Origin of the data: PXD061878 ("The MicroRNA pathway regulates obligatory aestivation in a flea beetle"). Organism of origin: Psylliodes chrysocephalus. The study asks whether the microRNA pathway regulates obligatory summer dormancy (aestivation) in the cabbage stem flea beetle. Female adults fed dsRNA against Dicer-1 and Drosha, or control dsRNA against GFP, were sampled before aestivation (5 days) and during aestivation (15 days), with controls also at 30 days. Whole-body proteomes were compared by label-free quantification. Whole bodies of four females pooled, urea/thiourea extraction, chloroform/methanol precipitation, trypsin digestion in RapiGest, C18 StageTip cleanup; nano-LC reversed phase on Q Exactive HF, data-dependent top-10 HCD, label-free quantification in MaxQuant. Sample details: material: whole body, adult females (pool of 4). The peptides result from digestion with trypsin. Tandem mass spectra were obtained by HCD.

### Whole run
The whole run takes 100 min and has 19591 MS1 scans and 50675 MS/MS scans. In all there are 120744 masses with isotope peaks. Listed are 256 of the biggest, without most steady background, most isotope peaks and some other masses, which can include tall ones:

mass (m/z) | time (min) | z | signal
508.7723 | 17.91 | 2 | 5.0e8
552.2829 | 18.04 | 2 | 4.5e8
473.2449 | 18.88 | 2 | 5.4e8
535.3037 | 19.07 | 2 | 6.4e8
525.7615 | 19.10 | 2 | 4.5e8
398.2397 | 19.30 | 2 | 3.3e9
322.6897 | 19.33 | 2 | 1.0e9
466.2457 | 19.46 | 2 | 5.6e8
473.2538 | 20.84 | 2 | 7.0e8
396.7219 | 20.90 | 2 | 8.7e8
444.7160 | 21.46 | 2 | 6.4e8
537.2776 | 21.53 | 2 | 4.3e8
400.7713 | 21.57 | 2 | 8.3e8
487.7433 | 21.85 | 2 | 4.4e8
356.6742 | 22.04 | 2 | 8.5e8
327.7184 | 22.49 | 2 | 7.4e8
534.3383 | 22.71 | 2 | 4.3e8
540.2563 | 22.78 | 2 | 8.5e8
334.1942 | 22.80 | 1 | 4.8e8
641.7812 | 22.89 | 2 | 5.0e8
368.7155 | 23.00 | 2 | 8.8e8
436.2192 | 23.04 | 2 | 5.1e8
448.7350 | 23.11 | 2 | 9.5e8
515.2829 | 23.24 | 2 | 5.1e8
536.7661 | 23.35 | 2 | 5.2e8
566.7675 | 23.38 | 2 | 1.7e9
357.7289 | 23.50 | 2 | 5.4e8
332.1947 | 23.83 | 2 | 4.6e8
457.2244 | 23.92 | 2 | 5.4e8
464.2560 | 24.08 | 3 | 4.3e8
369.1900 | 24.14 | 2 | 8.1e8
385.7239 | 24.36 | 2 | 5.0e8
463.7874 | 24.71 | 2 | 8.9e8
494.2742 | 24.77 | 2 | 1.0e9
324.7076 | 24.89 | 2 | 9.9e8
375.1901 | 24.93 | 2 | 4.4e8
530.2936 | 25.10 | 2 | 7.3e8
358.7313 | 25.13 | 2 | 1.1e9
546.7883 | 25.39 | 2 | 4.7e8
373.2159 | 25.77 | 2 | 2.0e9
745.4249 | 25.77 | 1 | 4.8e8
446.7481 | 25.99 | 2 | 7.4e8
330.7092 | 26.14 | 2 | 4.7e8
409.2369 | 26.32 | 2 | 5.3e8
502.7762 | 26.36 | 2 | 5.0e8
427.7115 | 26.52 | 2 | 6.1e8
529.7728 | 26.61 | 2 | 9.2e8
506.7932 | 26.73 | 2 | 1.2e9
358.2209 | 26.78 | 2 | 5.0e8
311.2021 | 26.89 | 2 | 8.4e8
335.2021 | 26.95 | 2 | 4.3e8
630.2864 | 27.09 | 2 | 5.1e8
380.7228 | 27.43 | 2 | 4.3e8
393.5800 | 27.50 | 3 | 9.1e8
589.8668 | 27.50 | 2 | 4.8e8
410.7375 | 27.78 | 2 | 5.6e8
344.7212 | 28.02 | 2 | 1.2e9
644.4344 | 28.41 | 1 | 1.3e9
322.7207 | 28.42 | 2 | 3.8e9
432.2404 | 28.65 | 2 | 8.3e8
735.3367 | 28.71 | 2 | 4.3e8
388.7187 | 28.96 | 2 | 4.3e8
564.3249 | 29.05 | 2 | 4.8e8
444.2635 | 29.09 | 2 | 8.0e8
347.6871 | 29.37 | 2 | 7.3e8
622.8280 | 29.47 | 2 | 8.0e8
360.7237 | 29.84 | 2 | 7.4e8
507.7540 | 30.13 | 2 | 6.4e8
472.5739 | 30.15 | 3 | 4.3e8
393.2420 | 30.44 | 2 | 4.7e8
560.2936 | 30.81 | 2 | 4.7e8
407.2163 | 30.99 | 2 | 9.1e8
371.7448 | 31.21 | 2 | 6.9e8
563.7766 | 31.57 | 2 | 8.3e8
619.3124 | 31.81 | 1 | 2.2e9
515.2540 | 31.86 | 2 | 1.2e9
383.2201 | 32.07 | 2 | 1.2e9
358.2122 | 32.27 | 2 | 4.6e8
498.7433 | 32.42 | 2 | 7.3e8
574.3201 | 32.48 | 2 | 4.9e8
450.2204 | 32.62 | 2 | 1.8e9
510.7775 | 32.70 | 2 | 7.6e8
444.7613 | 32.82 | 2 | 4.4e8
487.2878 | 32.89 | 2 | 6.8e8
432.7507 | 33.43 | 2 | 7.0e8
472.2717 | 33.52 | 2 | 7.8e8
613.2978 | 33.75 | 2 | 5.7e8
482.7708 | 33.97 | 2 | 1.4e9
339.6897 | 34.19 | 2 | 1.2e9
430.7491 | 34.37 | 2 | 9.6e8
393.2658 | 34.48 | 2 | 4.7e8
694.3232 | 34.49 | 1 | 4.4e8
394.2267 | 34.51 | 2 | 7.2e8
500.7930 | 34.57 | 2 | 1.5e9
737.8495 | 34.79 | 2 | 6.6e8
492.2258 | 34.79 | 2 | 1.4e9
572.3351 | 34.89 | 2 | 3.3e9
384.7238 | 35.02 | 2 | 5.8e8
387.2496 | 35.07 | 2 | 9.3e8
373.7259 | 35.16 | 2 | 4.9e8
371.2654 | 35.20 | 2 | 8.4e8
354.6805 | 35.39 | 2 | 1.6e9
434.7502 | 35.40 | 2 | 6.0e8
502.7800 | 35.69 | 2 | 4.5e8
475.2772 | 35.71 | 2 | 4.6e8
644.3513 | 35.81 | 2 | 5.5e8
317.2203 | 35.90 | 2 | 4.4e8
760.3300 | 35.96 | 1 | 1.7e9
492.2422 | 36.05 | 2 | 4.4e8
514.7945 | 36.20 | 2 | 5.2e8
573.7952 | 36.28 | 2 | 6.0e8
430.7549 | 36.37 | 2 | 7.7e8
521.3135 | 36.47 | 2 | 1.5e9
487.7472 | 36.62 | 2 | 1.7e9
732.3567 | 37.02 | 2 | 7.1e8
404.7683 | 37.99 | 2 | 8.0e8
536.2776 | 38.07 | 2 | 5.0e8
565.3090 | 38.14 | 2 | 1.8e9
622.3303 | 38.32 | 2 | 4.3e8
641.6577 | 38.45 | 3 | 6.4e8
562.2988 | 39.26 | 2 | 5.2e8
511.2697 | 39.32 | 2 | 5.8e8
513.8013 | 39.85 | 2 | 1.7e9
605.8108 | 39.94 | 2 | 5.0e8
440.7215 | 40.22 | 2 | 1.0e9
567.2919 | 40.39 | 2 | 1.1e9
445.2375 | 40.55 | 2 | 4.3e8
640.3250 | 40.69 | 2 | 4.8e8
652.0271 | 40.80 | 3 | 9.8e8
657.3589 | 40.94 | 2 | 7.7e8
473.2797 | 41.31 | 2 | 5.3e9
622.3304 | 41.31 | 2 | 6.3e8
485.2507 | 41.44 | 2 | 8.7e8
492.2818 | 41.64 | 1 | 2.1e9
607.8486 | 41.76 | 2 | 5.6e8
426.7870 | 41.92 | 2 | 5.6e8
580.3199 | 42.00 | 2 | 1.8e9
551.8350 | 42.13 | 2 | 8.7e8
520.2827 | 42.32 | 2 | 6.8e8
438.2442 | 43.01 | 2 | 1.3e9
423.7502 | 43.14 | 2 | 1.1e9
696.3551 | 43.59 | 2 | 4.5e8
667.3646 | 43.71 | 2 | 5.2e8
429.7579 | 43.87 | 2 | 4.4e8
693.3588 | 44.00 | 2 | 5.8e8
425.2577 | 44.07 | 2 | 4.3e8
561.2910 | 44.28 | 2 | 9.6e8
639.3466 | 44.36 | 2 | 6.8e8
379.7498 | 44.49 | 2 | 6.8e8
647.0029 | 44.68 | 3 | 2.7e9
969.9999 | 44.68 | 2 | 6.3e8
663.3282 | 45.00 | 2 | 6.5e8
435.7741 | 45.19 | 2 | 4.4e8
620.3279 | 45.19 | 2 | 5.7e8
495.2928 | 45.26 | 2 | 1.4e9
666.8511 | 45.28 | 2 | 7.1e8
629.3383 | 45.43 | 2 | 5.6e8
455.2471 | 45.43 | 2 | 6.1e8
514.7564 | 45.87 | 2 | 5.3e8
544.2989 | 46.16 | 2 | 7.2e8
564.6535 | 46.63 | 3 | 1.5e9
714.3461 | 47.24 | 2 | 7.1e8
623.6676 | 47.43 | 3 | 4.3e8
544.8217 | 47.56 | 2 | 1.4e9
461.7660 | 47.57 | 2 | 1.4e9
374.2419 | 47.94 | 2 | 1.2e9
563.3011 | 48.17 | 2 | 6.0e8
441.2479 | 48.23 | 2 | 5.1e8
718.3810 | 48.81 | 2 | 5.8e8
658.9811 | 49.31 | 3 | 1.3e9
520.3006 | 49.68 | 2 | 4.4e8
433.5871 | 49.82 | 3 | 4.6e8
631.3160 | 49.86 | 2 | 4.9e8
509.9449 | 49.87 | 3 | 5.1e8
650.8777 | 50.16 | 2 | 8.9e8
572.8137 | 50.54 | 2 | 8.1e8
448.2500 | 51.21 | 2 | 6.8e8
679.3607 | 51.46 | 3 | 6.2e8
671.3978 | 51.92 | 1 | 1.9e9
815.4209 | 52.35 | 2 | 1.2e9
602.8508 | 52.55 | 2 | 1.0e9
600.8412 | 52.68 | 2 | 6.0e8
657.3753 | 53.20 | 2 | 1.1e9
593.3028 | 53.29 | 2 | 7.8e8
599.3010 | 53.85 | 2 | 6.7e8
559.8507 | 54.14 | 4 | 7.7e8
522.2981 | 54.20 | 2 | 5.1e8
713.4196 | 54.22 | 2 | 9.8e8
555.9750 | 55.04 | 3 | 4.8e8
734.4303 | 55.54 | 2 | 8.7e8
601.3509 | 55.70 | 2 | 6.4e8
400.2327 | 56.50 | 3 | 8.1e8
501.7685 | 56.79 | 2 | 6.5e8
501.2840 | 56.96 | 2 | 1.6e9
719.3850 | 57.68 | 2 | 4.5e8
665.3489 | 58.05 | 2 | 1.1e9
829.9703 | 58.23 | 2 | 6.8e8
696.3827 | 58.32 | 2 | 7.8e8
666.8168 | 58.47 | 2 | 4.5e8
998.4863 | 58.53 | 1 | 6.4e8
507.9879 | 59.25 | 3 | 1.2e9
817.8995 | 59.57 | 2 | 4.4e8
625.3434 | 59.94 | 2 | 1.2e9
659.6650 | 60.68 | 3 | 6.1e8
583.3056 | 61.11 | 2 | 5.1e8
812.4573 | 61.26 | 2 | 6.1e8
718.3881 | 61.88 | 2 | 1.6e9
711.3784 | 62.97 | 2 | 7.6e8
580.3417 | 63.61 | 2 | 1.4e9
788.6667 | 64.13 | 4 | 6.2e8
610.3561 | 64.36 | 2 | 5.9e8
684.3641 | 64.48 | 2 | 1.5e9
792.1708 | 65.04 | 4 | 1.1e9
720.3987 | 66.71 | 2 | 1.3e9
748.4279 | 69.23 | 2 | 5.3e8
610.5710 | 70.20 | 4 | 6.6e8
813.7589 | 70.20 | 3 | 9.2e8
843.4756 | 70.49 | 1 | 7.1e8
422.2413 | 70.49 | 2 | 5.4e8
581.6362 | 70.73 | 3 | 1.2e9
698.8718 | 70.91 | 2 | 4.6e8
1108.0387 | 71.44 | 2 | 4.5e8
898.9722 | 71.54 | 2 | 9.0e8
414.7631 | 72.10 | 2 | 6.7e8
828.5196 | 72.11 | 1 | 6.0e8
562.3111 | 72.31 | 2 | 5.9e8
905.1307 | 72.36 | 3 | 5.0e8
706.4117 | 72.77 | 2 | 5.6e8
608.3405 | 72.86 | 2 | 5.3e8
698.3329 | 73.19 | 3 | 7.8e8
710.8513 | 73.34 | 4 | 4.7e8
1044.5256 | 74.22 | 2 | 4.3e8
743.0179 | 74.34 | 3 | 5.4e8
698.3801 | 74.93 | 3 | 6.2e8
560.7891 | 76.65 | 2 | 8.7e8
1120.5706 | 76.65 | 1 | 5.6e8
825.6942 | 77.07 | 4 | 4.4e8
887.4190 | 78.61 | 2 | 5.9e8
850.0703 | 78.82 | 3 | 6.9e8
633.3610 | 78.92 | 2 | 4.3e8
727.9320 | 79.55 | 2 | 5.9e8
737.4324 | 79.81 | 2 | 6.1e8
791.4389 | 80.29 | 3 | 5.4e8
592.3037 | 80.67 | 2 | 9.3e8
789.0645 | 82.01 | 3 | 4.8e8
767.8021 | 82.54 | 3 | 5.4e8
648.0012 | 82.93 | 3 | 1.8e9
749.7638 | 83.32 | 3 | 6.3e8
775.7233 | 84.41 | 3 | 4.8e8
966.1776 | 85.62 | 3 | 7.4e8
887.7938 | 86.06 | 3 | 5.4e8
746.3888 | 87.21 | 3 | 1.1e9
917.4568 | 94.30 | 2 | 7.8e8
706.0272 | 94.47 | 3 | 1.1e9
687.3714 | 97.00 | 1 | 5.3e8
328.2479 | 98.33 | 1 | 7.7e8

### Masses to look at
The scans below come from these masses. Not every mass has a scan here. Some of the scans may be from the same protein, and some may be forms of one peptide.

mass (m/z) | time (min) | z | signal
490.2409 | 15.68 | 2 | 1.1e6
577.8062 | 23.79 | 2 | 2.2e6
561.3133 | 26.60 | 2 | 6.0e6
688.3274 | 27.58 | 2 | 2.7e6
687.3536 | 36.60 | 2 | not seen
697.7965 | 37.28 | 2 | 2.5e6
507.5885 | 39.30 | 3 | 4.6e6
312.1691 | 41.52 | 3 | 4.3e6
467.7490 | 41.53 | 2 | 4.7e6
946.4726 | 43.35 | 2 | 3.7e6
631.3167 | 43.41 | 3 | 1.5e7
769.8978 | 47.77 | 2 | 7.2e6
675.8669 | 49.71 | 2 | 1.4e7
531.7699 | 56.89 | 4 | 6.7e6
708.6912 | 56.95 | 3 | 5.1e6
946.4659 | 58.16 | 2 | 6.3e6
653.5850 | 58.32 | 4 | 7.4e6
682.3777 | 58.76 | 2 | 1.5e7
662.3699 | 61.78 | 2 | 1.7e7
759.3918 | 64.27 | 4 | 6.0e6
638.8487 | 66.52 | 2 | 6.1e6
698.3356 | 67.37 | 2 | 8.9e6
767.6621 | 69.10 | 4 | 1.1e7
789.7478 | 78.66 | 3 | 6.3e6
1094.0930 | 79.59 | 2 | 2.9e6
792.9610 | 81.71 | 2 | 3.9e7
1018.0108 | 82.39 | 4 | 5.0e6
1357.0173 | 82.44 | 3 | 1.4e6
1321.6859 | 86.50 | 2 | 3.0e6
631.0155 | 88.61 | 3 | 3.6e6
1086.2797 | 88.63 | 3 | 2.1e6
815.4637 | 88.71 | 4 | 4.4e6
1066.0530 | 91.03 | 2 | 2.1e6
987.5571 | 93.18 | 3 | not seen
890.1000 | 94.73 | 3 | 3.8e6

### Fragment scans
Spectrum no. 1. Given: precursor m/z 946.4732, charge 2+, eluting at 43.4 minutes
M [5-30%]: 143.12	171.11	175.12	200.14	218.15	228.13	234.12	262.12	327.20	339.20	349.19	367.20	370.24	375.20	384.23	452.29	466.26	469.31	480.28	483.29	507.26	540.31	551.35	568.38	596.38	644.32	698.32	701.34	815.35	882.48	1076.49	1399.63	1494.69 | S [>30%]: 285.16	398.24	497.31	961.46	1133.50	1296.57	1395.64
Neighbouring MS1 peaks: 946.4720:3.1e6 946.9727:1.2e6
Ranked matches:
#1 GINLVVYGDPYGHSAMAK - 0.99
Explained peaks: a2+ (143.12); b2+ (171.11); y2-H2O+ (200.14); y2+ (218.15); int. IN (228.13); b3+ (285.16); int. NLV (327.20); y3+ (349.19); a4+ (370.24); b4+ (398.24); a5+ (469.31); b5-NH3+ (480.28); b5+ (497.31); y5+ (507.26); a6+ (568.38); b6+ (596.38); y6+ (644.32); y13++ (698.32); y7+ (701.34); y9+ (961.46); y10+ (1076.49); y11+ (1133.50); y12+ (1296.57); y13+ (1395.64); y14+ (1494.69)

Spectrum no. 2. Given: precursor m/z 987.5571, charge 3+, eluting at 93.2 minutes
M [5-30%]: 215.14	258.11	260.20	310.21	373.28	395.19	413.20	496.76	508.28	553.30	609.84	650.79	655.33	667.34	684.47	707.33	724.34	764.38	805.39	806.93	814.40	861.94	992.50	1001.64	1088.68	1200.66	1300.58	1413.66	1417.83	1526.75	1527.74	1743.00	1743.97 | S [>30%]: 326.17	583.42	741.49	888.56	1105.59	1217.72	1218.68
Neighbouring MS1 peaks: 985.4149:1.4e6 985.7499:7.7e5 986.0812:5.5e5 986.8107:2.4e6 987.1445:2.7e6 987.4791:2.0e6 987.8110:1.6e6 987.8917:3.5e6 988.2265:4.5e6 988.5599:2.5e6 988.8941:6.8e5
Ranked matches:
#1 LLTHSDPLDLLPVESIESIFGTPLILK - 0.99
Explained peaks: int. LT (215.14); y2+ (260.20); b3-H2O+ (310.21); int. DPL (326.17); y3+ (373.28); int. SDPL (413.20); b9++ (496.76); b10++ (553.30); y5+ (583.42); b11++ (609.84); int. PVESIE (655.33); b6+ (667.34); y6+ (684.47); y7+ (741.49); y8+ (888.56); b9+ (992.50); y9+ (1001.64); y10+ (1088.68); b10+ (1105.59); b11-H2O+ (1200.66); y11+ (1217.72); b11+ (1218.68); y13+ (1417.83); y16+ (1743.00); b16+ (1743.97)

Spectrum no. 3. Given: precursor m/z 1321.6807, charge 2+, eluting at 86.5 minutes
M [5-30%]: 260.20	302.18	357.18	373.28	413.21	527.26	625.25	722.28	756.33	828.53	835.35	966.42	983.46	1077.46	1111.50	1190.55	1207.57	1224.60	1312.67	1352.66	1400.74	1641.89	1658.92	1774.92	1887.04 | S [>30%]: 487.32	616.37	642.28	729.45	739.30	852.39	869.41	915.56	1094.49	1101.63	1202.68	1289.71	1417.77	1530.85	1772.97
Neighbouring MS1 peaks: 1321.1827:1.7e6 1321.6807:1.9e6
Ranked matches:
#1 IGNQNDNLNQIQSTWSVLENLIK at M+1 - 0.99
Explained peaks: y2+ (260.20); int. LEN (357.18); y3+ (373.28); b4+ (413.21); y4+ (487.32); b5+ (527.26); y5+ (616.37); b6+ (642.28); y6+ (729.45); b7-NH3+ (739.30); b7+ (756.33); y7+ (828.53); b8-NH3+ (852.39); b8+ (869.41); y8+ (915.56); b9-NH3+ (966.42); b9+ (983.46); b10-NH3+ (1094.49); y9+ (1101.63); b10+ (1111.50); y10+ (1202.68); b11-NH3+ (1207.57); b11+ (1224.60); y11+ (1289.71); precursor-NH3++ (1312.67); b12+ (1352.66); y12-NH3+ (1400.74); y12+ (1417.77); y13+ (1530.85); y14-NH3+ (1641.89); y14+ (1658.92); y15+ (1772.97)

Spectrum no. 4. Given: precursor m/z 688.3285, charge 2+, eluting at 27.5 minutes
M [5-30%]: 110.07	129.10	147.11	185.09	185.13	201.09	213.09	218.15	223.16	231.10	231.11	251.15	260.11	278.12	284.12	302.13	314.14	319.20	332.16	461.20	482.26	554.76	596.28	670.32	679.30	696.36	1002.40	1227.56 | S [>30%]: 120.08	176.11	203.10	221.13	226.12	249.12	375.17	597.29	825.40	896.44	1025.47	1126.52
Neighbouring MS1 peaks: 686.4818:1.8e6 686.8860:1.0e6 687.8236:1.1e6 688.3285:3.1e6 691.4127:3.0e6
Ranked matches:
#1 FTTEAEVDYTAK at M+1 - 0.99
Explained peaks: F immonium (120.08); y1-H2O+ (129.10); y1+ (147.11); int. TT-H2O (185.09); int. EA (201.09); int. TT (203.10); int. TE-H2O (213.09); y2+ (218.15); a2+ (221.13); int. TE (231.10); b2-H2O+ (231.11); b2+ (249.12); int. TEA-H2O (284.12); int. TEA (302.13); y3+ (319.20); b3-H2O+ (332.16); b4-H2O+ (461.20); y4+ (482.26); y10-H2O++ (554.76); y5+ (597.29); y6+ (696.36); y7+ (825.40); y8+ (896.44); y9+ (1025.47); y10+ (1126.52); y11+ (1227.56)

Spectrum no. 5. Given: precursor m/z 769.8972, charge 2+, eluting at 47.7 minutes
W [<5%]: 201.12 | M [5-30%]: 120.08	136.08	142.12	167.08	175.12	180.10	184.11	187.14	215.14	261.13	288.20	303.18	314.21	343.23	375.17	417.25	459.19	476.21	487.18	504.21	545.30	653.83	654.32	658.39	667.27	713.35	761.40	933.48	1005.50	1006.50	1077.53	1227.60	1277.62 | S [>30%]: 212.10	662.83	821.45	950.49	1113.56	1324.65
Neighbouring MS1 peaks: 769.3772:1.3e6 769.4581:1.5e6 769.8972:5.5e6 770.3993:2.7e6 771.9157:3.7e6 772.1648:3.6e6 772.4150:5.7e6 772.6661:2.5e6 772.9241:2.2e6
Ranked matches:
#1 LTPNYEYIQELR - 0.99
Explained peaks: Y immonium (136.08); y1+ (175.12); int. PN-CO (184.11); a2+ (187.14); int. PN (212.10); b2+ (215.14); y2+ (288.20); int. PNY (375.17); y3+ (417.25); int. TPNY (476.21); int. PNYE (504.21); y4+ (545.30); y10-H2O++ (653.83); y10-NH3++ (654.32); y5+ (658.39); y10++ (662.83); int. PNYEY (667.27); y11++ (713.35); y6+ (821.45); y7-NH3+ (933.48); y7+ (950.49); y8+ (1113.56); y9+ (1227.60); y10+ (1324.65)

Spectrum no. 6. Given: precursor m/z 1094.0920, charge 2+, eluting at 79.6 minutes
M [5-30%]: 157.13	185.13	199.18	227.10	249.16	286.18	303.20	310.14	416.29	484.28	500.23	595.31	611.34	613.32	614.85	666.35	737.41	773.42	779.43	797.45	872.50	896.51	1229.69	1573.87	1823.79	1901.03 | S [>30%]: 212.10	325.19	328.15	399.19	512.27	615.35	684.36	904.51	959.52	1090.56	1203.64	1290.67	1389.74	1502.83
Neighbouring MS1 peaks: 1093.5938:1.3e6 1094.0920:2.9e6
Ranked matches:
#1 AITPETAIVSIMSVNNEIGVK at M+1 - 0.99
Explained peaks: a2+ (157.13); b2+ (185.13); int. PE (227.10); b3+ (286.18); y3+ (303.20); int. TPE-H2O (310.14); int. TPE (328.15); int. PETA (399.19); y4+ (416.29); a5+ (484.28); b5+ (512.27); b6-H2O+ (595.31); int. PETAIV (611.34); b6+ (613.32); b7-H2O+ (666.35); b7+ (684.36); y7+ (773.42); b8-H2O+ (779.43); b8+ (797.45); b9+ (896.51); y9+ (959.52); y10+ (1090.56); y11+ (1203.64); y12+ (1290.67); y13+ (1389.74); y14+ (1502.83); y15+ (1573.87)

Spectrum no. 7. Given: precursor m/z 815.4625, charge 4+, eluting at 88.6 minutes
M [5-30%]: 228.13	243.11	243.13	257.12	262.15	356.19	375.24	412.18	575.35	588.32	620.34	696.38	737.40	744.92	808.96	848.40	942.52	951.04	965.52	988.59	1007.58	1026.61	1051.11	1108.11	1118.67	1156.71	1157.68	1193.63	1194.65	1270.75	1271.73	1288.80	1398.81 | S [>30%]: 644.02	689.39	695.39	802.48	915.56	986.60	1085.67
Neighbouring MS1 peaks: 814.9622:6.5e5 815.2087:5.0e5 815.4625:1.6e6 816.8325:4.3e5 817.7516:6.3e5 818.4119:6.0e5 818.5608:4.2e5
Ranked matches:
#1 EIPIGSLVTHLSSTPVVQQNAVALINSLLSR at M+2 - 0.85
#2 something else - 0.15
Explained peaks: int. VQ (228.13); int. QN (243.11); b2+ (243.13); int. QQ (257.12); y2+ (262.15); int. VQQ (356.19); y3+ (375.24); y5+ (575.35); y6+ (689.39); y7+ (802.48); y8+ (915.56); y9+ (986.60); y10+ (1085.67); y11+ (1156.71); y12+ (1270.75); y13+ (1398.81)

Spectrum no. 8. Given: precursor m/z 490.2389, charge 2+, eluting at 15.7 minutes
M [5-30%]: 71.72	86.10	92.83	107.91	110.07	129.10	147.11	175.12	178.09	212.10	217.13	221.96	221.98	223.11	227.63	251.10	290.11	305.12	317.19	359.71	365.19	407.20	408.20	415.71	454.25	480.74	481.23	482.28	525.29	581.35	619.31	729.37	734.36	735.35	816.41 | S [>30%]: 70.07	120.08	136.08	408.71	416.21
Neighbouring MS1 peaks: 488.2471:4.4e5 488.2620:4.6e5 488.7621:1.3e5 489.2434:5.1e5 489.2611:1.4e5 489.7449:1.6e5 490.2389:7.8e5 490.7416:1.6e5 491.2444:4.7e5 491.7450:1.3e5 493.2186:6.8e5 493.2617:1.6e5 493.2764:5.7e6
Ranked matches:
#1 YSGFAHAAR - 0.80
#2 something else - 0.20
Explained peaks: H immonium (110.07); F immonium (120.08); Y immonium (136.08); y1+ (175.12); a2+ (223.11); y4++ (227.63); b2+ (251.10); b3-H2O+ (290.11); y3+ (317.19); y7++ (365.19); y8++ (408.71); y4+ (454.25); precursor-H2O++ (481.23); y5+ (525.29); y7+ (729.37); y8+ (816.41)

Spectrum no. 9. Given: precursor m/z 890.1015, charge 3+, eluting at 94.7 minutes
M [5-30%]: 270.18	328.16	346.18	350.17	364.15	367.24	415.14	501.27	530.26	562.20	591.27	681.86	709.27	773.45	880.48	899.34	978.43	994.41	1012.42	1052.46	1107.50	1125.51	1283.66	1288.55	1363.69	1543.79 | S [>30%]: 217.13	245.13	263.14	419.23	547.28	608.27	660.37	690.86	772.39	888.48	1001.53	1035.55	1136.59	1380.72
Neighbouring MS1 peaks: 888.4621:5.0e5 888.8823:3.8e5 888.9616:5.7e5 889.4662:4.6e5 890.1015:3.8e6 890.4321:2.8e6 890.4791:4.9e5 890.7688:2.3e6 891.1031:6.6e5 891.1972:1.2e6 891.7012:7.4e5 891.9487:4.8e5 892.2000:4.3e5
Ranked matches:
#1 ESTDFFGDLLYPFTFDILQSNAK - 0.99
Explained peaks: int. PF-CO (217.13); int. PF (245.13); int. PFT-H2O (328.16); int. PFT (346.18); int. TDF (364.15); b4-H2O+ (415.14); y4+ (419.23); y5-NH3+ (530.26); y5+ (547.28); int. PFTFD (608.27); y6+ (660.37); y12-H2O++ (681.86); y12++ (690.86); b6-H2O+ (709.27); y13++ (772.39); y7+ (773.45); y8+ (888.48); b8+ (899.34); b9-H2O+ (994.41); b9+ (1012.42); y9+ (1035.55); b10-H2O+ (1107.50); b10+ (1125.51); y10+ (1136.59); y11+ (1283.66); y12-NH3+ (1363.69); y12+ (1380.72); y13+ (1543.79)

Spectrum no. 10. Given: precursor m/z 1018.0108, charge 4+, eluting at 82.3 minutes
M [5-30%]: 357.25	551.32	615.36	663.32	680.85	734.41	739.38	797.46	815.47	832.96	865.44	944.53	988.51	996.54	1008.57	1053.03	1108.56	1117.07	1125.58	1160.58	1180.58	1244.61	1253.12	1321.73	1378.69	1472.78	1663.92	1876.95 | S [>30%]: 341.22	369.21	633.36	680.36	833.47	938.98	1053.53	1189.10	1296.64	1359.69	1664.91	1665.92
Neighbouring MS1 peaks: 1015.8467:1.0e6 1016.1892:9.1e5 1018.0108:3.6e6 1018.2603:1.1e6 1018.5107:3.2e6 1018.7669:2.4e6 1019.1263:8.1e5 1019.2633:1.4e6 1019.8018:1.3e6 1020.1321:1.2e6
Ranked matches:
#1 SIGPLTFVFTGSGNVSQGSQEVFQELPHEYVTPEFLK - 0.99
Explained peaks: int. GPLT (369.21); b6-H2O+ (551.32); y5-H2O+ (615.36); y5+ (633.36); y11++ (680.36); y6+ (734.41); b8-H2O+ (797.46); b8+ (815.47); y7+ (833.47); y14++ (865.44); y15++ (938.98); b9-H2O+ (944.53); y16++ (988.51); y8+ (996.54); y17++ (1053.03); y17++ isotope (1053.53); y9-NH3+ (1108.56); y18++ (1117.07); y9+ (1125.58); y19++ (1160.58); y20-NH3++ (1180.58); y20++ (1189.10); y21++ (1253.12); y22++ (1296.64); y11+ (1359.69); b14+ (1378.69); y12+ (1472.78); y15+ (1876.95)

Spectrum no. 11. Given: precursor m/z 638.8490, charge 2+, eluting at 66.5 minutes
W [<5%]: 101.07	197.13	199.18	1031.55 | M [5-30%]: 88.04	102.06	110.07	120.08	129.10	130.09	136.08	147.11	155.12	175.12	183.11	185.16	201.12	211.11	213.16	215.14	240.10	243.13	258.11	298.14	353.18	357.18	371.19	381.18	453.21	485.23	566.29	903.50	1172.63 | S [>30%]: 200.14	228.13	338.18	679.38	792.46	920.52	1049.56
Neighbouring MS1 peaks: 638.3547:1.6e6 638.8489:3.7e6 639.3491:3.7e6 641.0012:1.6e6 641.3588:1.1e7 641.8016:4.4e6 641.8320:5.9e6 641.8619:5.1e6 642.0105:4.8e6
Ranked matches:
#1 NLEQLLLDYR - 0.99
Explained peaks: D immonium (88.04); Q immonium (101.07); E immonium (102.06); Y immonium (136.08); y1+ (175.12); a2+ (200.14); b2-NH3+ (211.11); int. LE-CO (215.14); b2+ (228.13); int. EQ-H2O (240.10); int. LE (243.13); int. EQ (258.11); y2+ (338.18); int. LEQ-H2O (353.18); b3+ (357.18); int. LEQ (371.19); y3+ (453.21); b4+ (485.23); y4+ (566.29); y5+ (679.38); y6+ (792.46); y7-NH3+ (903.50); y7+ (920.52); y8-H2O+ (1031.55); y8+ (1049.56)

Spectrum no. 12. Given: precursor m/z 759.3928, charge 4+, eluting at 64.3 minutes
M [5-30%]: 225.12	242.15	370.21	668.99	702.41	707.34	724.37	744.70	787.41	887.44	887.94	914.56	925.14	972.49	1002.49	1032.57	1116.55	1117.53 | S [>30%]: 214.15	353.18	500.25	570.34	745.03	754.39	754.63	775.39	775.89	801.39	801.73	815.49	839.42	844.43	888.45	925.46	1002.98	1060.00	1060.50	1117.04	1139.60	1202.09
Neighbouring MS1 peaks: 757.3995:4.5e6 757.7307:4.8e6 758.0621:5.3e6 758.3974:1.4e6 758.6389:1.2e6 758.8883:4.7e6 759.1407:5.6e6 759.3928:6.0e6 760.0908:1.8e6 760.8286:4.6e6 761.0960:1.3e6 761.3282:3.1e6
Ranked matches:
#1 QLQFLGLLDTESHPTLHEQGPEVTWR at M+3 - 0.90
Explained peaks: a2+ (214.15); b2-NH3+ (225.12); b2+ (242.15); b3-NH3+ (353.18); b3+ (370.21); b4-NH3+ (500.25); y19+++ (744.70); y19+++ isotope (745.03); y13++ (775.39); y13++ isotope (775.89); y6+ (787.41); y21+++ (801.39); y21+++ isotope (801.73); y7+ (844.43); y15++ (887.44); y15++ isotope (887.94); y15++ 2nd isotope (888.45); y8+ (972.49); y17++ (1002.49); y17++ isotope (1002.98); y18++ (1060.00); y18++ isotope (1060.50)

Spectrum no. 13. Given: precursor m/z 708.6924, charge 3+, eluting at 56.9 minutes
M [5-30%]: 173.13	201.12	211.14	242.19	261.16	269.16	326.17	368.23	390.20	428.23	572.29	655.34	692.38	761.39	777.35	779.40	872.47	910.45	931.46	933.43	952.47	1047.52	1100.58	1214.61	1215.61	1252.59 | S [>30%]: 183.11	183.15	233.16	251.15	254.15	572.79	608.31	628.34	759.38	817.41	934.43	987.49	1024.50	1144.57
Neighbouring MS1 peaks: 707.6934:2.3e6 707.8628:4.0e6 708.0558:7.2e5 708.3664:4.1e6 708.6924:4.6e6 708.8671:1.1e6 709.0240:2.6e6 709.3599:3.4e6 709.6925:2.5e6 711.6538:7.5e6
Ranked matches:
#1 IHLDVNSMNIDLMSISGHK - 0.99
Explained peaks: b2+ (251.15); b7++ (390.20); y4+ (428.23); y6+ (628.34); b6+ (692.38); y7+ (759.38); b7-H2O+ (761.39); b7+ (779.40); y8+ (872.47); b8+ (910.45); y9+ (987.49); b9+ (1024.50); y10+ (1100.58); y11+ (1214.61); y11+ isotope (1215.61); b11+ (1252.59)

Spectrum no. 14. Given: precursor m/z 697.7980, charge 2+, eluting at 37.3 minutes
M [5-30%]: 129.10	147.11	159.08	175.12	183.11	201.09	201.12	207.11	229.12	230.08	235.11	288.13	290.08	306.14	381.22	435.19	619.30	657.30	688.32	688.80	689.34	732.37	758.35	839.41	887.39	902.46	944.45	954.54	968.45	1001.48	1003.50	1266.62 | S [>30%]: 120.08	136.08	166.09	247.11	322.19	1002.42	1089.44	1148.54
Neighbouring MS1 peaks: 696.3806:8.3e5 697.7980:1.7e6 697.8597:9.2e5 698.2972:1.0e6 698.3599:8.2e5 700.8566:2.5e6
Ranked matches:
#1 ASFSDETGYDFR - 0.99
Explained peaks: F immonium (120.08); Y immonium (136.08); b2+ (159.08); y1+ (175.12); int. SF-CO (207.11); int. SF (235.11); b3-H2O+ (288.13); b3+ (306.14); y2+ (322.19); y7-H2O++ (435.19); y5+ (657.30); y6+ (758.35); y7+ (887.39); y8+ (1002.42); y9+ (1089.44)

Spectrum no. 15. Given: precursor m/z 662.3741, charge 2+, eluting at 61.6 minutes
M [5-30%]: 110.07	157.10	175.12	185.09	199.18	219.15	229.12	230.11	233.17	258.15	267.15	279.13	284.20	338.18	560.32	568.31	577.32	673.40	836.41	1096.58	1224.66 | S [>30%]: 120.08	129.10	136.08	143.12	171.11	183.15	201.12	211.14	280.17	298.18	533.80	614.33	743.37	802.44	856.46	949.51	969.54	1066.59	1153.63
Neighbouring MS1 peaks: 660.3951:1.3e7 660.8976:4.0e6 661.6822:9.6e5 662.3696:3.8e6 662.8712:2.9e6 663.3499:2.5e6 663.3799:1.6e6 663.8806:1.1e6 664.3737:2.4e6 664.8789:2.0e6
Ranked matches:
#1 VASPLIEYLYR - 0.90
Explained peaks: Y immonium (136.08); a2+ (143.12); int. SP-CO (157.10); b2+ (171.11); y1+ (175.12); int. PL-CO (183.15); int. SP (185.09); int. PL (211.14); b3+ (258.15); int. SPL-H2O (280.17); int. SPL (298.18); y2+ (338.18); y8++ (533.80); y9-H2O++ (568.31); y9++ (577.32); y4+ (614.33); y5+ (743.37); y6+ (856.46); y7+ (969.54); y8+ (1066.59); y9+ (1153.63); y10+ (1224.66)

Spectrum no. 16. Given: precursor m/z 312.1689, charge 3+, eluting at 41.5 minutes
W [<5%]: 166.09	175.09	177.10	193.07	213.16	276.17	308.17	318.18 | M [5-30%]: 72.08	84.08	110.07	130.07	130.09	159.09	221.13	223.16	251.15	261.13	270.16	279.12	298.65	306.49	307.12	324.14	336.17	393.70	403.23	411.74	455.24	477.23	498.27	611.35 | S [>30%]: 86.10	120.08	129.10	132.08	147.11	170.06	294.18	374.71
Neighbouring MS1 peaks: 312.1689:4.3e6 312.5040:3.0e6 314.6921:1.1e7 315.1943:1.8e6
Ranked matches:
#1 WHLGFFK - 0.99
Explained peaks: K-NH3 immonium (84.08); L/I immonium (86.10); H immonium (110.07); F immonium (120.08); y1-H2O+ (129.10); y1-NH3+ (130.09); y1+ (147.11); W immonium (159.09); y3++ (221.13); int. HL-CO (223.16); int. HL (251.15); y2-H2O+ (276.17); y2+ (294.18); precursor-NH3+++ (306.49); int. HLG (308.17); int. LGF (318.18); b2+ (324.14); y6++ (374.71); int. HLGF (455.24); y4+ (498.27); y5+ (611.35)

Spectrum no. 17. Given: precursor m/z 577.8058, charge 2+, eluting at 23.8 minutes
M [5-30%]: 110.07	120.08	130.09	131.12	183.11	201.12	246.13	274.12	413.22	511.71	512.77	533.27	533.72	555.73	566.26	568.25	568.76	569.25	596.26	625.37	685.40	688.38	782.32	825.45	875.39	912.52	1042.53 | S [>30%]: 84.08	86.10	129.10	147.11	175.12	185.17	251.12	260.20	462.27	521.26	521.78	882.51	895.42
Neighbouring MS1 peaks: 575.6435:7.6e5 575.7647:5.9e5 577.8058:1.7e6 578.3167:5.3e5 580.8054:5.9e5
Ranked matches:
#1 ISEHELADLK - 0.99
Explained peaks: K-NH3 immonium (84.08); L/I immonium (86.10); H immonium (110.07); y1-H2O+ (129.10); y1-NH3+ (130.09); y1+ (147.11); b2-H2O+ (183.11); b2+ (201.12); y2+ (260.20); y7++ (413.22); y9++ (521.26); b5+ (596.26); y6+ (688.38); y7+ (825.45); b8+ (895.42)

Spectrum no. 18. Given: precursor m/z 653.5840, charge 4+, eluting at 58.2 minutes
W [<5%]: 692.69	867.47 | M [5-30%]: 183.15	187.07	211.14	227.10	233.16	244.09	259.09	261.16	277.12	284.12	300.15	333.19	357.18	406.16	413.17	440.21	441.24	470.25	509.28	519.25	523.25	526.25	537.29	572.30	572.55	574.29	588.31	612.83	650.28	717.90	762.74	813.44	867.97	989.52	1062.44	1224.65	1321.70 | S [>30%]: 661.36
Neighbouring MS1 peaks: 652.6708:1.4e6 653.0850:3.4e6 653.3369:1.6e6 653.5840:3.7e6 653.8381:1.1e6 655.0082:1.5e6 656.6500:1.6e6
Ranked matches: no reliable match

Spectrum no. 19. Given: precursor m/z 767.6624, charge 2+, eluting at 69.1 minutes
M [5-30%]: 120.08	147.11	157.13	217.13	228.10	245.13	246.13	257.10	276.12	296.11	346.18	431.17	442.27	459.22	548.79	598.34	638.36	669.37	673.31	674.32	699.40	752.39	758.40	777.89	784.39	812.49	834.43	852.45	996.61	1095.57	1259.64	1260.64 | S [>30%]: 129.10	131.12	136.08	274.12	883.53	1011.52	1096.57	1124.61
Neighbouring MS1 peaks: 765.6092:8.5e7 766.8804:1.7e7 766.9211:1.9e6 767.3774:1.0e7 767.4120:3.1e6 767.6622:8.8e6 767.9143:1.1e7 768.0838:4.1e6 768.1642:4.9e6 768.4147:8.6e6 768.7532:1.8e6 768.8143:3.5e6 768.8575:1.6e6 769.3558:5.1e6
Ranked matches: unassigned

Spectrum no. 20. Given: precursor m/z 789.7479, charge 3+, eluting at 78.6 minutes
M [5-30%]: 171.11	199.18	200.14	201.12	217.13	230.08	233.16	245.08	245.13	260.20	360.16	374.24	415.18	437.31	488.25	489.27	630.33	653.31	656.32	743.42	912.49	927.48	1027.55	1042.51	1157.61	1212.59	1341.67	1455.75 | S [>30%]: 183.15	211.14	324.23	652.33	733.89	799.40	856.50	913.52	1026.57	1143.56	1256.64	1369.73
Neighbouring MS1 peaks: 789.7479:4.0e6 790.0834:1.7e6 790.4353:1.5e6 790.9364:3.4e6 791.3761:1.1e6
Ranked matches:
#1 KLIC(cam)DLLGLEDANIFYDNLK - 0.99
Explained peaks: y2+ (260.20); y3+ (374.24); int. GLED (415.18); y4+ (489.27); b5+ (630.33); y5+ (652.33); b6+ (743.42); y6+ (799.40); b7+ (856.50); y7+ (912.49); b8+ (913.52); y10+ (1212.59); b13+ (1455.75)
Looks chimeric with: LPILTDFEIDYIK (2+, m/z 790.44): b2+ (211.14); b3+ (324.23); b4+ (437.31); y7+ (927.48); y8+ (1042.51); y9+ (1143.56); b10+ (1157.61); y10+ (1256.64); y11+ (1369.73)

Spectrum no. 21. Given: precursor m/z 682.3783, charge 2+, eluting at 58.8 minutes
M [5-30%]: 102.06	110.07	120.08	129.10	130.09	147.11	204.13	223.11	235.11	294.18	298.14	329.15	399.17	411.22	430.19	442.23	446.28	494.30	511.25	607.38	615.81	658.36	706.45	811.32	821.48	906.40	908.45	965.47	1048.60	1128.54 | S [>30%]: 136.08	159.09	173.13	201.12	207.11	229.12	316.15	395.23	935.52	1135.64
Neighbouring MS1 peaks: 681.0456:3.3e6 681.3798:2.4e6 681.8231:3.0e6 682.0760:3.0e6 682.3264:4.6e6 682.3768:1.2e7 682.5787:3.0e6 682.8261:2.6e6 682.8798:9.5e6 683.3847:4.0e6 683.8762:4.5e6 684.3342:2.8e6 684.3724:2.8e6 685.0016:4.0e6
Ranked matches:
#1 VESINDVIVTFK - 0.99
Explained peaks: E immonium (102.06); F immonium (120.08); y1-H2O+ (129.10); y1-NH3+ (130.09); y1+ (147.11); a2+ (201.12); b2+ (229.12); y2+ (294.18); b3-H2O+ (298.14); b3+ (316.15); int. NDV (329.15); y3+ (395.23); b4-H2O+ (411.22); int. SIND (430.19); int. INDV (442.23); y4+ (494.30); y5+ (607.38); y6+ (706.45); y7+ (821.48); y8+ (935.52); y9+ (1048.60); y10+ (1135.64)

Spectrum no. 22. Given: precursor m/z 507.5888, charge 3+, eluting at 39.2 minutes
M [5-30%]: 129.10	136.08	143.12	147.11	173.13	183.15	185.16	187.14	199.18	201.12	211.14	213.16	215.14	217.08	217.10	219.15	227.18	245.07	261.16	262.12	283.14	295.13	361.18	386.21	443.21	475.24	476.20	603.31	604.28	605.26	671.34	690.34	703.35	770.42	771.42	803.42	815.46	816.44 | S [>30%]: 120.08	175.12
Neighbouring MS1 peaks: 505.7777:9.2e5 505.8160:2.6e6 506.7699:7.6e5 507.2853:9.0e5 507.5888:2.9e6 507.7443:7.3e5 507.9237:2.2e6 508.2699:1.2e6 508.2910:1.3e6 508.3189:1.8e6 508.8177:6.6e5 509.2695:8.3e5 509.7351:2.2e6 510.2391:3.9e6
Ranked matches: no confident match

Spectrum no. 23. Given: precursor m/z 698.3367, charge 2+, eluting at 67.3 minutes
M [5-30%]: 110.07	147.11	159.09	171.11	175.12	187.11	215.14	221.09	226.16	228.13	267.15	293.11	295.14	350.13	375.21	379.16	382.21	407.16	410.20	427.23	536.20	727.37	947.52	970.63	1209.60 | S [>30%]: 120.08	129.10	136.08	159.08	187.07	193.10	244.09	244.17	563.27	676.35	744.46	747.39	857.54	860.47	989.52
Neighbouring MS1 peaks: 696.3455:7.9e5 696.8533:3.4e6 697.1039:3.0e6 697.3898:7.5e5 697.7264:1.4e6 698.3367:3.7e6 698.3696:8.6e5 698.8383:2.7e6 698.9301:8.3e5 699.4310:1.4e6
Ranked matches:
#1 DAGYEIALGMMPK - 0.99
Explained peaks: y1-H2O+ (129.10); Y immonium (136.08); y1+ (147.11); a2+ (159.08); b2+ (187.07); int. GY-CO (193.10); int. GY (221.09); y2-H2O+ (226.16); b3+ (244.09); y2+ (244.17); int. YE (293.11); int. GYE (350.13); y3+ (375.21); a4+ (379.16); b4+ (407.16); b5+ (536.20); y5+ (563.27); y6+ (676.35); y7+ (747.39); y8+ (860.47); y9+ (989.52); y11+ (1209.60)
Looks chimeric with: LGANAILGVSLAVAK (2+, m/z 698.93): b2+ (171.11); b5+ (427.23); y8+ (744.46); y9+ (857.54); y10+ (970.63)

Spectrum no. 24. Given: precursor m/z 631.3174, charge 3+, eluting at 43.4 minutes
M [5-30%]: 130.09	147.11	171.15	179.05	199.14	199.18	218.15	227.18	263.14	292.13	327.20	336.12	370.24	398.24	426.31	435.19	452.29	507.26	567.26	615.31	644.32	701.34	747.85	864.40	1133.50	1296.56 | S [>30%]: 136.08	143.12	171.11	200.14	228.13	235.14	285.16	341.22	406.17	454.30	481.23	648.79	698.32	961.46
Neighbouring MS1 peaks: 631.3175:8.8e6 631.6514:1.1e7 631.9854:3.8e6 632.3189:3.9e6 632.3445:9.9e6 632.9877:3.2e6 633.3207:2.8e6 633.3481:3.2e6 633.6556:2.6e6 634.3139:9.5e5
Same neutral mass as scan 1, in a different charge state and at about the same time. Recurring here: scan 1's y2+, y5+, y6+, y7+, y9+, y11+, y12+ and y13++.
Ranked matches:
#1 GINLVVYGDPYGHSAMAK - 0.99
Explained peaks: y1-NH3+ (130.09); Y immonium (136.08); a2+ (143.12); y1+ (147.11); b2+ (171.11); int. VV-CO (171.15); int. VV (199.14); y2-H2O+ (200.14); y2+ (218.15); int. IN (228.13); int. VY-CO (235.14); int. VY (263.14); b3+ (285.16); int. NLV (327.20); int. YGD (336.12); int. INL (341.22); a4+ (370.24); b4+ (398.24); int. VYGD (435.19); y9++ (481.23); y5+ (507.26); y11++ (567.26); y6+ (644.32); y12++ (648.79); y13++ (698.32); y7+ (701.34); y14++ (747.85); y8+ (864.40); y9+ (961.46); y11+ (1133.50); y12+ (1296.56)

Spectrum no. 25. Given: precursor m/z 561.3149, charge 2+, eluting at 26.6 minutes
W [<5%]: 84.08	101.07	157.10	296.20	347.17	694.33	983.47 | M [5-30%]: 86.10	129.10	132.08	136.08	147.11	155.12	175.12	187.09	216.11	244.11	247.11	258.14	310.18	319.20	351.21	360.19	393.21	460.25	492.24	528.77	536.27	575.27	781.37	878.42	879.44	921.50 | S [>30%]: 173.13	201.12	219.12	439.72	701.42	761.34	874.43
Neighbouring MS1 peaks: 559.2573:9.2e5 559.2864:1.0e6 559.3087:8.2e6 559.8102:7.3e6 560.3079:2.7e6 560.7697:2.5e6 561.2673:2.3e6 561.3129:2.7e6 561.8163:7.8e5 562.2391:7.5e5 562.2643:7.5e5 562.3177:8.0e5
Ranked matches:
#1 TVGYPTAIATK - 0.99
Explained peaks: K-NH3 immonium (84.08); L/I immonium (86.10); y1-H2O+ (129.10); Y immonium (136.08); y1+ (147.11); a2+ (173.13); b2+ (201.12); b3+ (258.14); y3+ (319.20); y7++ (351.21); y7+ (701.42); y9+ (921.50)

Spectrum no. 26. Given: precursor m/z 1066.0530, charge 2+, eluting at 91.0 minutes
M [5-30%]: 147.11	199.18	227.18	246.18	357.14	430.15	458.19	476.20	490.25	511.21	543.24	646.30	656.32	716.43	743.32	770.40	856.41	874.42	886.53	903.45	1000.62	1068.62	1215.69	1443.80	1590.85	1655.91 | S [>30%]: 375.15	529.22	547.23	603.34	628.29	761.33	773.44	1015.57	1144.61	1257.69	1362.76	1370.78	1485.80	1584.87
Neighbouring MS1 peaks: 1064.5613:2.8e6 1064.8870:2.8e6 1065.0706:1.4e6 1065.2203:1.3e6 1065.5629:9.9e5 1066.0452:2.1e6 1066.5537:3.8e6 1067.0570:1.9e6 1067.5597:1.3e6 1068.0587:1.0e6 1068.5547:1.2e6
Ranked matches:
#1 TGTDTAVDILEELGLLDEVK - 0.99
Explained peaks: y1+ (147.11); int. IL-CO (199.18); int. IL (227.18); y2+ (246.18); b4+ (375.15); b5-H2O+ (458.19); b5+ (476.20); y4+ (490.25); b6-H2O+ (529.22); b6+ (547.23); y5+ (603.34); b7-H2O+ (628.29); b7+ (646.30); b8-H2O+ (743.32); b8+ (761.33); y7+ (773.44); b9-H2O+ (856.41); b9+ (874.42); y8+ (886.53); y9+ (1015.57); y10+ (1144.61); y11+ (1257.69); y12+ (1370.78); y13+ (1485.80); y14+ (1584.87); y15+ (1655.91)

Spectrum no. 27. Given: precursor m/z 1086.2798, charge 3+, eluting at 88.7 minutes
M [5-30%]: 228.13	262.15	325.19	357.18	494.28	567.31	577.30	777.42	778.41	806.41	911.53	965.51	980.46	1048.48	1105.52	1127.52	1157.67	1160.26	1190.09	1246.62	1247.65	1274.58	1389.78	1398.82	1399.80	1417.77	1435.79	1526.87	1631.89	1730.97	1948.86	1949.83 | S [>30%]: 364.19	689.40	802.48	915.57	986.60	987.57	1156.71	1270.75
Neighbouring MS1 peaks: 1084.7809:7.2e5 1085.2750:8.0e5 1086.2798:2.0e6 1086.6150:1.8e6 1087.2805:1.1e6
Ranked matches:
#1 EIPIGSLVTHLSSTPVVQQNAVALINSLLSR - 0.90
Explained peaks: int. VQ (228.13); y2+ (262.15); y6+ (689.40); y7+ (802.48); y17++ (911.53); y8+ (915.57); y9+ (986.60); y11+ (1156.71); y12+ (1270.75); y13+ (1398.82); b14-H2O+ (1417.77); b14+ (1435.79); y14+ (1526.87); b16+ (1631.89); b17+ (1730.97)

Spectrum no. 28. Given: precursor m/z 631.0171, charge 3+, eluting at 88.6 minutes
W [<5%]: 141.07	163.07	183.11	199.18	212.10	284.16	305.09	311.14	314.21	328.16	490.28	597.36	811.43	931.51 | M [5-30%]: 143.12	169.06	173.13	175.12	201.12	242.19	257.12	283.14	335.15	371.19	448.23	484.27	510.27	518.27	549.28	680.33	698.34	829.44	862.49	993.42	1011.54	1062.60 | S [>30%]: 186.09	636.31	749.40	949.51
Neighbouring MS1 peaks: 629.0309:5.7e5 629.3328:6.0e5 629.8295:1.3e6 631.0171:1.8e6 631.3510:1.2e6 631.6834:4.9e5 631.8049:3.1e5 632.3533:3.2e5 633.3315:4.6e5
Ranked matches:
#1 ANAASISTIISLLSTLC(cam)R - 0.99
Explained peaks: b2-NH3+ (169.06); int. SI-CO (173.13); y1+ (175.12); int. SI-H2O (183.11); b2+ (186.09); int. SI (201.12); b3+ (257.12); b4-NH3+ (311.14); int. IIS (314.21); b4+ (328.16); y2+ (335.15); y3+ (448.23); b6-H2O+ (510.27); y4+ (549.28); y5+ (636.31); b8-H2O+ (698.34); y6+ (749.40); b9-H2O+ (811.43); b9+ (829.44); y7+ (862.49); y8-H2O+ (931.51); y8+ (949.51); b11-H2O+ (1011.54); y9+ (1062.60)

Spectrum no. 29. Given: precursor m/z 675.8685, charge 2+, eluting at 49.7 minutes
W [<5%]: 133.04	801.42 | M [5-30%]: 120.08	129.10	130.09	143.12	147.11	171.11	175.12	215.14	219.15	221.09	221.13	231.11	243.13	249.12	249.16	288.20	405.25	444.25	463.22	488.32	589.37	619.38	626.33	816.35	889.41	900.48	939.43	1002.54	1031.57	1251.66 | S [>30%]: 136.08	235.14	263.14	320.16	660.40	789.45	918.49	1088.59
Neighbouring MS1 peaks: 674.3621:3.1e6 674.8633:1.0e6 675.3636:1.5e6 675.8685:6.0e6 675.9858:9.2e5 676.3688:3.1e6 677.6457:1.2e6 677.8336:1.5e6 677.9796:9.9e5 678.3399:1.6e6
Ranked matches:
#1 VYGIEEATTVLR - 0.99
Explained peaks: Y immonium (136.08); int. GI-CO (143.12); int. GI (171.11); y1+ (175.12); int. IE-CO (215.14); int. YG (221.09); a2+ (235.14); int. IE (243.13); b2+ (263.14); y2+ (288.20); b3+ (320.16); int. YGIE (463.22); y4+ (488.32); y5+ (589.37); y6+ (660.40); y7+ (789.45); y8-H2O+ (900.48); y8+ (918.49); y9+ (1031.57); y10+ (1088.59); y11+ (1251.66)

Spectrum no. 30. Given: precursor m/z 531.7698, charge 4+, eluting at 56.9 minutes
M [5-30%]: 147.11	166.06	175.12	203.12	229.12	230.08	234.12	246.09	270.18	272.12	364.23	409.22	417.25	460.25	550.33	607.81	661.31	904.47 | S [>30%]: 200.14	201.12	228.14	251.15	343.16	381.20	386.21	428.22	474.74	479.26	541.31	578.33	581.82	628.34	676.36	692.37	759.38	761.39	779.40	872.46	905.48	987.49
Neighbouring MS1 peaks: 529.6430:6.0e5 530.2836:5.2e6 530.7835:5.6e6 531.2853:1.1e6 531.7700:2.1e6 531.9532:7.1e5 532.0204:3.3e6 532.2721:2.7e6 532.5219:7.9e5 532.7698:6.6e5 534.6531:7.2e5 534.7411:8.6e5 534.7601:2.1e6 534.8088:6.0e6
Same neutral mass as scan 13, at another charge and at about the same time. Shared peaks include scan 13's b2+, b6+, b7+, y4+, y6+, y7+, y8+ and y9+.
Ranked matches:
#1 IHLDVNSMNIDLMSISGHK - 0.99
Explained peaks: y1+ (147.11); int. NI-CO (200.14); int. SI (201.12); int. NI (228.14); int. LD (229.12); int. MN (246.09); b2+ (251.15); int. NID (343.16); b3+ (364.23); b7-H2O++ (381.20); y4+ (428.22); b4+ (479.26); y5+ (541.31); b5+ (578.33); y11++ (607.81); y6+ (628.34); b6+ (692.37); y7+ (759.38); b7-H2O+ (761.39); b7+ (779.40); y8+ (872.46); y9+ (987.49)

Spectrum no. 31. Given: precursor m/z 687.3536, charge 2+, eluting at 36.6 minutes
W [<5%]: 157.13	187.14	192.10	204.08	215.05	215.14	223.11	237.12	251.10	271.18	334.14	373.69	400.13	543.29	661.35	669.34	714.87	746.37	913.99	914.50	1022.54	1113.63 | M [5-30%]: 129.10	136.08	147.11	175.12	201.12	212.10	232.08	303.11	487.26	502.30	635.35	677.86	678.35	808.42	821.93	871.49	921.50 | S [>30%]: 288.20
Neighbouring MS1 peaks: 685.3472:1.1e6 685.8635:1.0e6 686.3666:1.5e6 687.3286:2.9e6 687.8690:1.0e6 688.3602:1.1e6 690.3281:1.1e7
Ranked matches:
#1 YSTTLFTNEAVK - 0.99
Explained peaks: y1-H2O+ (129.10); Y immonium (136.08); y1+ (147.11); a2+ (223.11); b2+ (251.10); b3-H2O+ (334.14); y6+ (661.35); precursor-H2O++ (678.35); y7+ (808.42); y8+ (921.50); y9+ (1022.54)

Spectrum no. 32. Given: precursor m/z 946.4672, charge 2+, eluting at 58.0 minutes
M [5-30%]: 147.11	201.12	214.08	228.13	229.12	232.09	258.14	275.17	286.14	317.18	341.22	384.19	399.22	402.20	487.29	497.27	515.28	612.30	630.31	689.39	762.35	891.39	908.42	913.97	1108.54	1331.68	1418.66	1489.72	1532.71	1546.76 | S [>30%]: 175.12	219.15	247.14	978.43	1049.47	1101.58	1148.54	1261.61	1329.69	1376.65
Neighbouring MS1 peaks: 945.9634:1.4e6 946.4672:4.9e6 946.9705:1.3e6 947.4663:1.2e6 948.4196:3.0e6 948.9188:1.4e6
Ranked matches:
#1 VFLNSDDPDSLTEAIQK - 0.90
Explained peaks: y1+ (147.11); a2+ (219.15); b2+ (247.14); y2-NH3+ (258.14); y2+ (275.17); y6+ (689.39); y10+ (1101.58); y13+ (1418.66); y14+ (1532.71)

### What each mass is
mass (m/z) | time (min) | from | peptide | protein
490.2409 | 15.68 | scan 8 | YSGFAHAAR (uncertain) | Saccharopine dehydrogenase (NAD(+), L-glutamate-forming) (A0A9P0CQT4), if the peptide is right
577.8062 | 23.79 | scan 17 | ISEHELADLK | GCS light chain (A0A9P0D6B0)
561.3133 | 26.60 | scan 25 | TVGYPTAIATK | Saccharopine dehydrogenase (NAD(+), L-glutamate-forming) (A0A9P0CQT4)
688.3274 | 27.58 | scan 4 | FTTEAEVDYTAK at M+1 | cysteine desulfurase (A0A9P0D324)
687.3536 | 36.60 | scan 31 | YSTTLFTNEAVK | Sulfatase N-terminal domain-containing protein (A0A9P0GA30)
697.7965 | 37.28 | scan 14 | ASFSDETGYDFR | Sulfatase N-terminal domain-containing protein (A0A9P0GA30)
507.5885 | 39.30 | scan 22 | unlabelled | -
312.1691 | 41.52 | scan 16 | WHLGFFK | Sulfatase N-terminal domain-containing protein (A0A9P0GA30)
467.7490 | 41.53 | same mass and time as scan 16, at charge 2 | WHLGFFK | Sulfatase N-terminal domain-containing protein (A0A9P0GA30)
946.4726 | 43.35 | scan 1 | GINLVVYGDPYGHSAMAK | Saccharopine dehydrogenase (NAD(+), L-glutamate-forming) (A0A9P0CQT4)
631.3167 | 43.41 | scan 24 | GINLVVYGDPYGHSAMAK | Saccharopine dehydrogenase (NAD(+), L-glutamate-forming) (A0A9P0CQT4)
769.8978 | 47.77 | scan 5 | LTPNYEYIQELR | Saccharopine dehydrogenase (NAD(+), L-glutamate-forming) (A0A9P0CQT4)
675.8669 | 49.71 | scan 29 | VYGIEEATTVLR | Saccharopine dehydrogenase (NAD(+), L-glutamate-forming) (A0A9P0CQT4)
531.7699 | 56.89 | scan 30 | IHLDVNSMNIDLMSISGHK | cysteine desulfurase (A0A9P0D324)
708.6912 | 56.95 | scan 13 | IHLDVNSMNIDLMSISGHK | cysteine desulfurase (A0A9P0D324)
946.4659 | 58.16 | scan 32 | VFLNSDDPDSLTEAIQK | GCS light chain (A0A9P0D6B0)
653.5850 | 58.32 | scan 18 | unlabelled | -
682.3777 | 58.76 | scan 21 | VESINDVIVTFK | GCS light chain (A0A9P0D6B0)
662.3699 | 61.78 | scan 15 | VASPLIEYLYR | Saccharopine dehydrogenase (NAD(+), L-glutamate-forming) (A0A9P0CQT4)
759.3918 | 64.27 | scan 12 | QLQFLGLLDTESHPTLHEQGPEVTWR at M+3 | Saccharopine dehydrogenase (NAD(+), L-glutamate-forming) (A0A9P0CQT4)
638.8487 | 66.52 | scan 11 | NLEQLLLDYR | Sulfatase N-terminal domain-containing protein (A0A9P0GA30)
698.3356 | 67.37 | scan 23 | DAGYEIALGMMPK | Saccharopine dehydrogenase (NAD(+), L-glutamate-forming) (A0A9P0CQT4)
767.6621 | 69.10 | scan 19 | unlabelled | -
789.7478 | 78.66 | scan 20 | KLIC(cam)DLLGLEDANIFYDNLK | Saccharopine dehydrogenase (NAD(+), L-glutamate-forming) (A0A9P0CQT4)
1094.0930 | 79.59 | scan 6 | AITPETAIVSIMSVNNEIGVK at M+1 | cysteine desulfurase (A0A9P0D324)
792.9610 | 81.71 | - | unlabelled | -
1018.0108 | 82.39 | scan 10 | SIGPLTFVFTGSGNVSQGSQEVFQELPHEYVTPEFLK | Saccharopine dehydrogenase (NAD(+), L-glutamate-forming) (A0A9P0CQT4)
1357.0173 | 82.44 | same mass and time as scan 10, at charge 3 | SIGPLTFVFTGSGNVSQGSQEVFQELPHEYVTPEFLK | Saccharopine dehydrogenase (NAD(+), L-glutamate-forming) (A0A9P0CQT4)
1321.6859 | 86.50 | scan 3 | IGNQNDNLNQIQSTWSVLENLIK at M+1 | GCS light chain (A0A9P0D6B0)
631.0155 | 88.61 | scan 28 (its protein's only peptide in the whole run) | ANAASISTIISLLSTLC(cam)R | E3 ubiquitin-protein ligase (A0A9P0DCE8) (rests on one peptide)
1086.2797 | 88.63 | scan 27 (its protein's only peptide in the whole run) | EIPIGSLVTHLSSTPVVQQNAVALINSLLSR | ELMO domain-containing protein (A0A9P0GCA8) (rests on one peptide)
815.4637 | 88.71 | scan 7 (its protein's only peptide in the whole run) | EIPIGSLVTHLSSTPVVQQNAVALINSLLSR at M+2 | ELMO domain-containing protein (A0A9P0GCA8) (rests on one peptide)
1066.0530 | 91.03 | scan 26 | TGTDTAVDILEELGLLDEVK | Saccharopine dehydrogenase (NAD(+), L-glutamate-forming) (A0A9P0CQT4)
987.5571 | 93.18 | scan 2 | LLTHSDPLDLLPVESIESIFGTPLILK | GCS light chain (A0A9P0D6B0)
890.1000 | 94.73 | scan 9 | ESTDFFGDLLYPFTFDILQSNAK | Saccharopine dehydrogenase (NAD(+), L-glutamate-forming) (A0A9P0CQT4)

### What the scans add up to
- Scans 1, 5, 9, 10, 12, 15, 20, 23, 24, 25, 26 and 29: 11 peptides of Saccharopine dehydrogenase (NAD(+), L-glutamate-forming) (PSYICH_LOCUS3870, A0A9P0CQT4). These scans cover residues 201-250, 412-434, 457-468, 496-506, 717-728, 742-787, 794-813 and 861-889 of its 931 residues. Scan 8 may belong here too.
- Scans 2, 3, 17, 21 and 32: 5 peptides of GCS light chain (PSYICH_LOCUS11870, A0A9P0D6B0). These scans cover residues 77-86, 91-107, 114-125, 128-150 and 206-232 of its 259 residues.
- Scans 4, 6, 13 and 30: 3 peptides of cysteine desulfurase (PSYICH_LOCUS13218, A0A9P0D324). These scans cover residues 181-201, 229-247 and 402-413 of its 446 residues.
- Scans 11, 14, 16 and 31: 4 peptides of Sulfatase N-terminal domain-containing protein (PSYICH_LOCUS4130, A0A9P0GA30). These scans cover residues 124-130, 160-171, 184-195 and 518-527 of its 620 residues.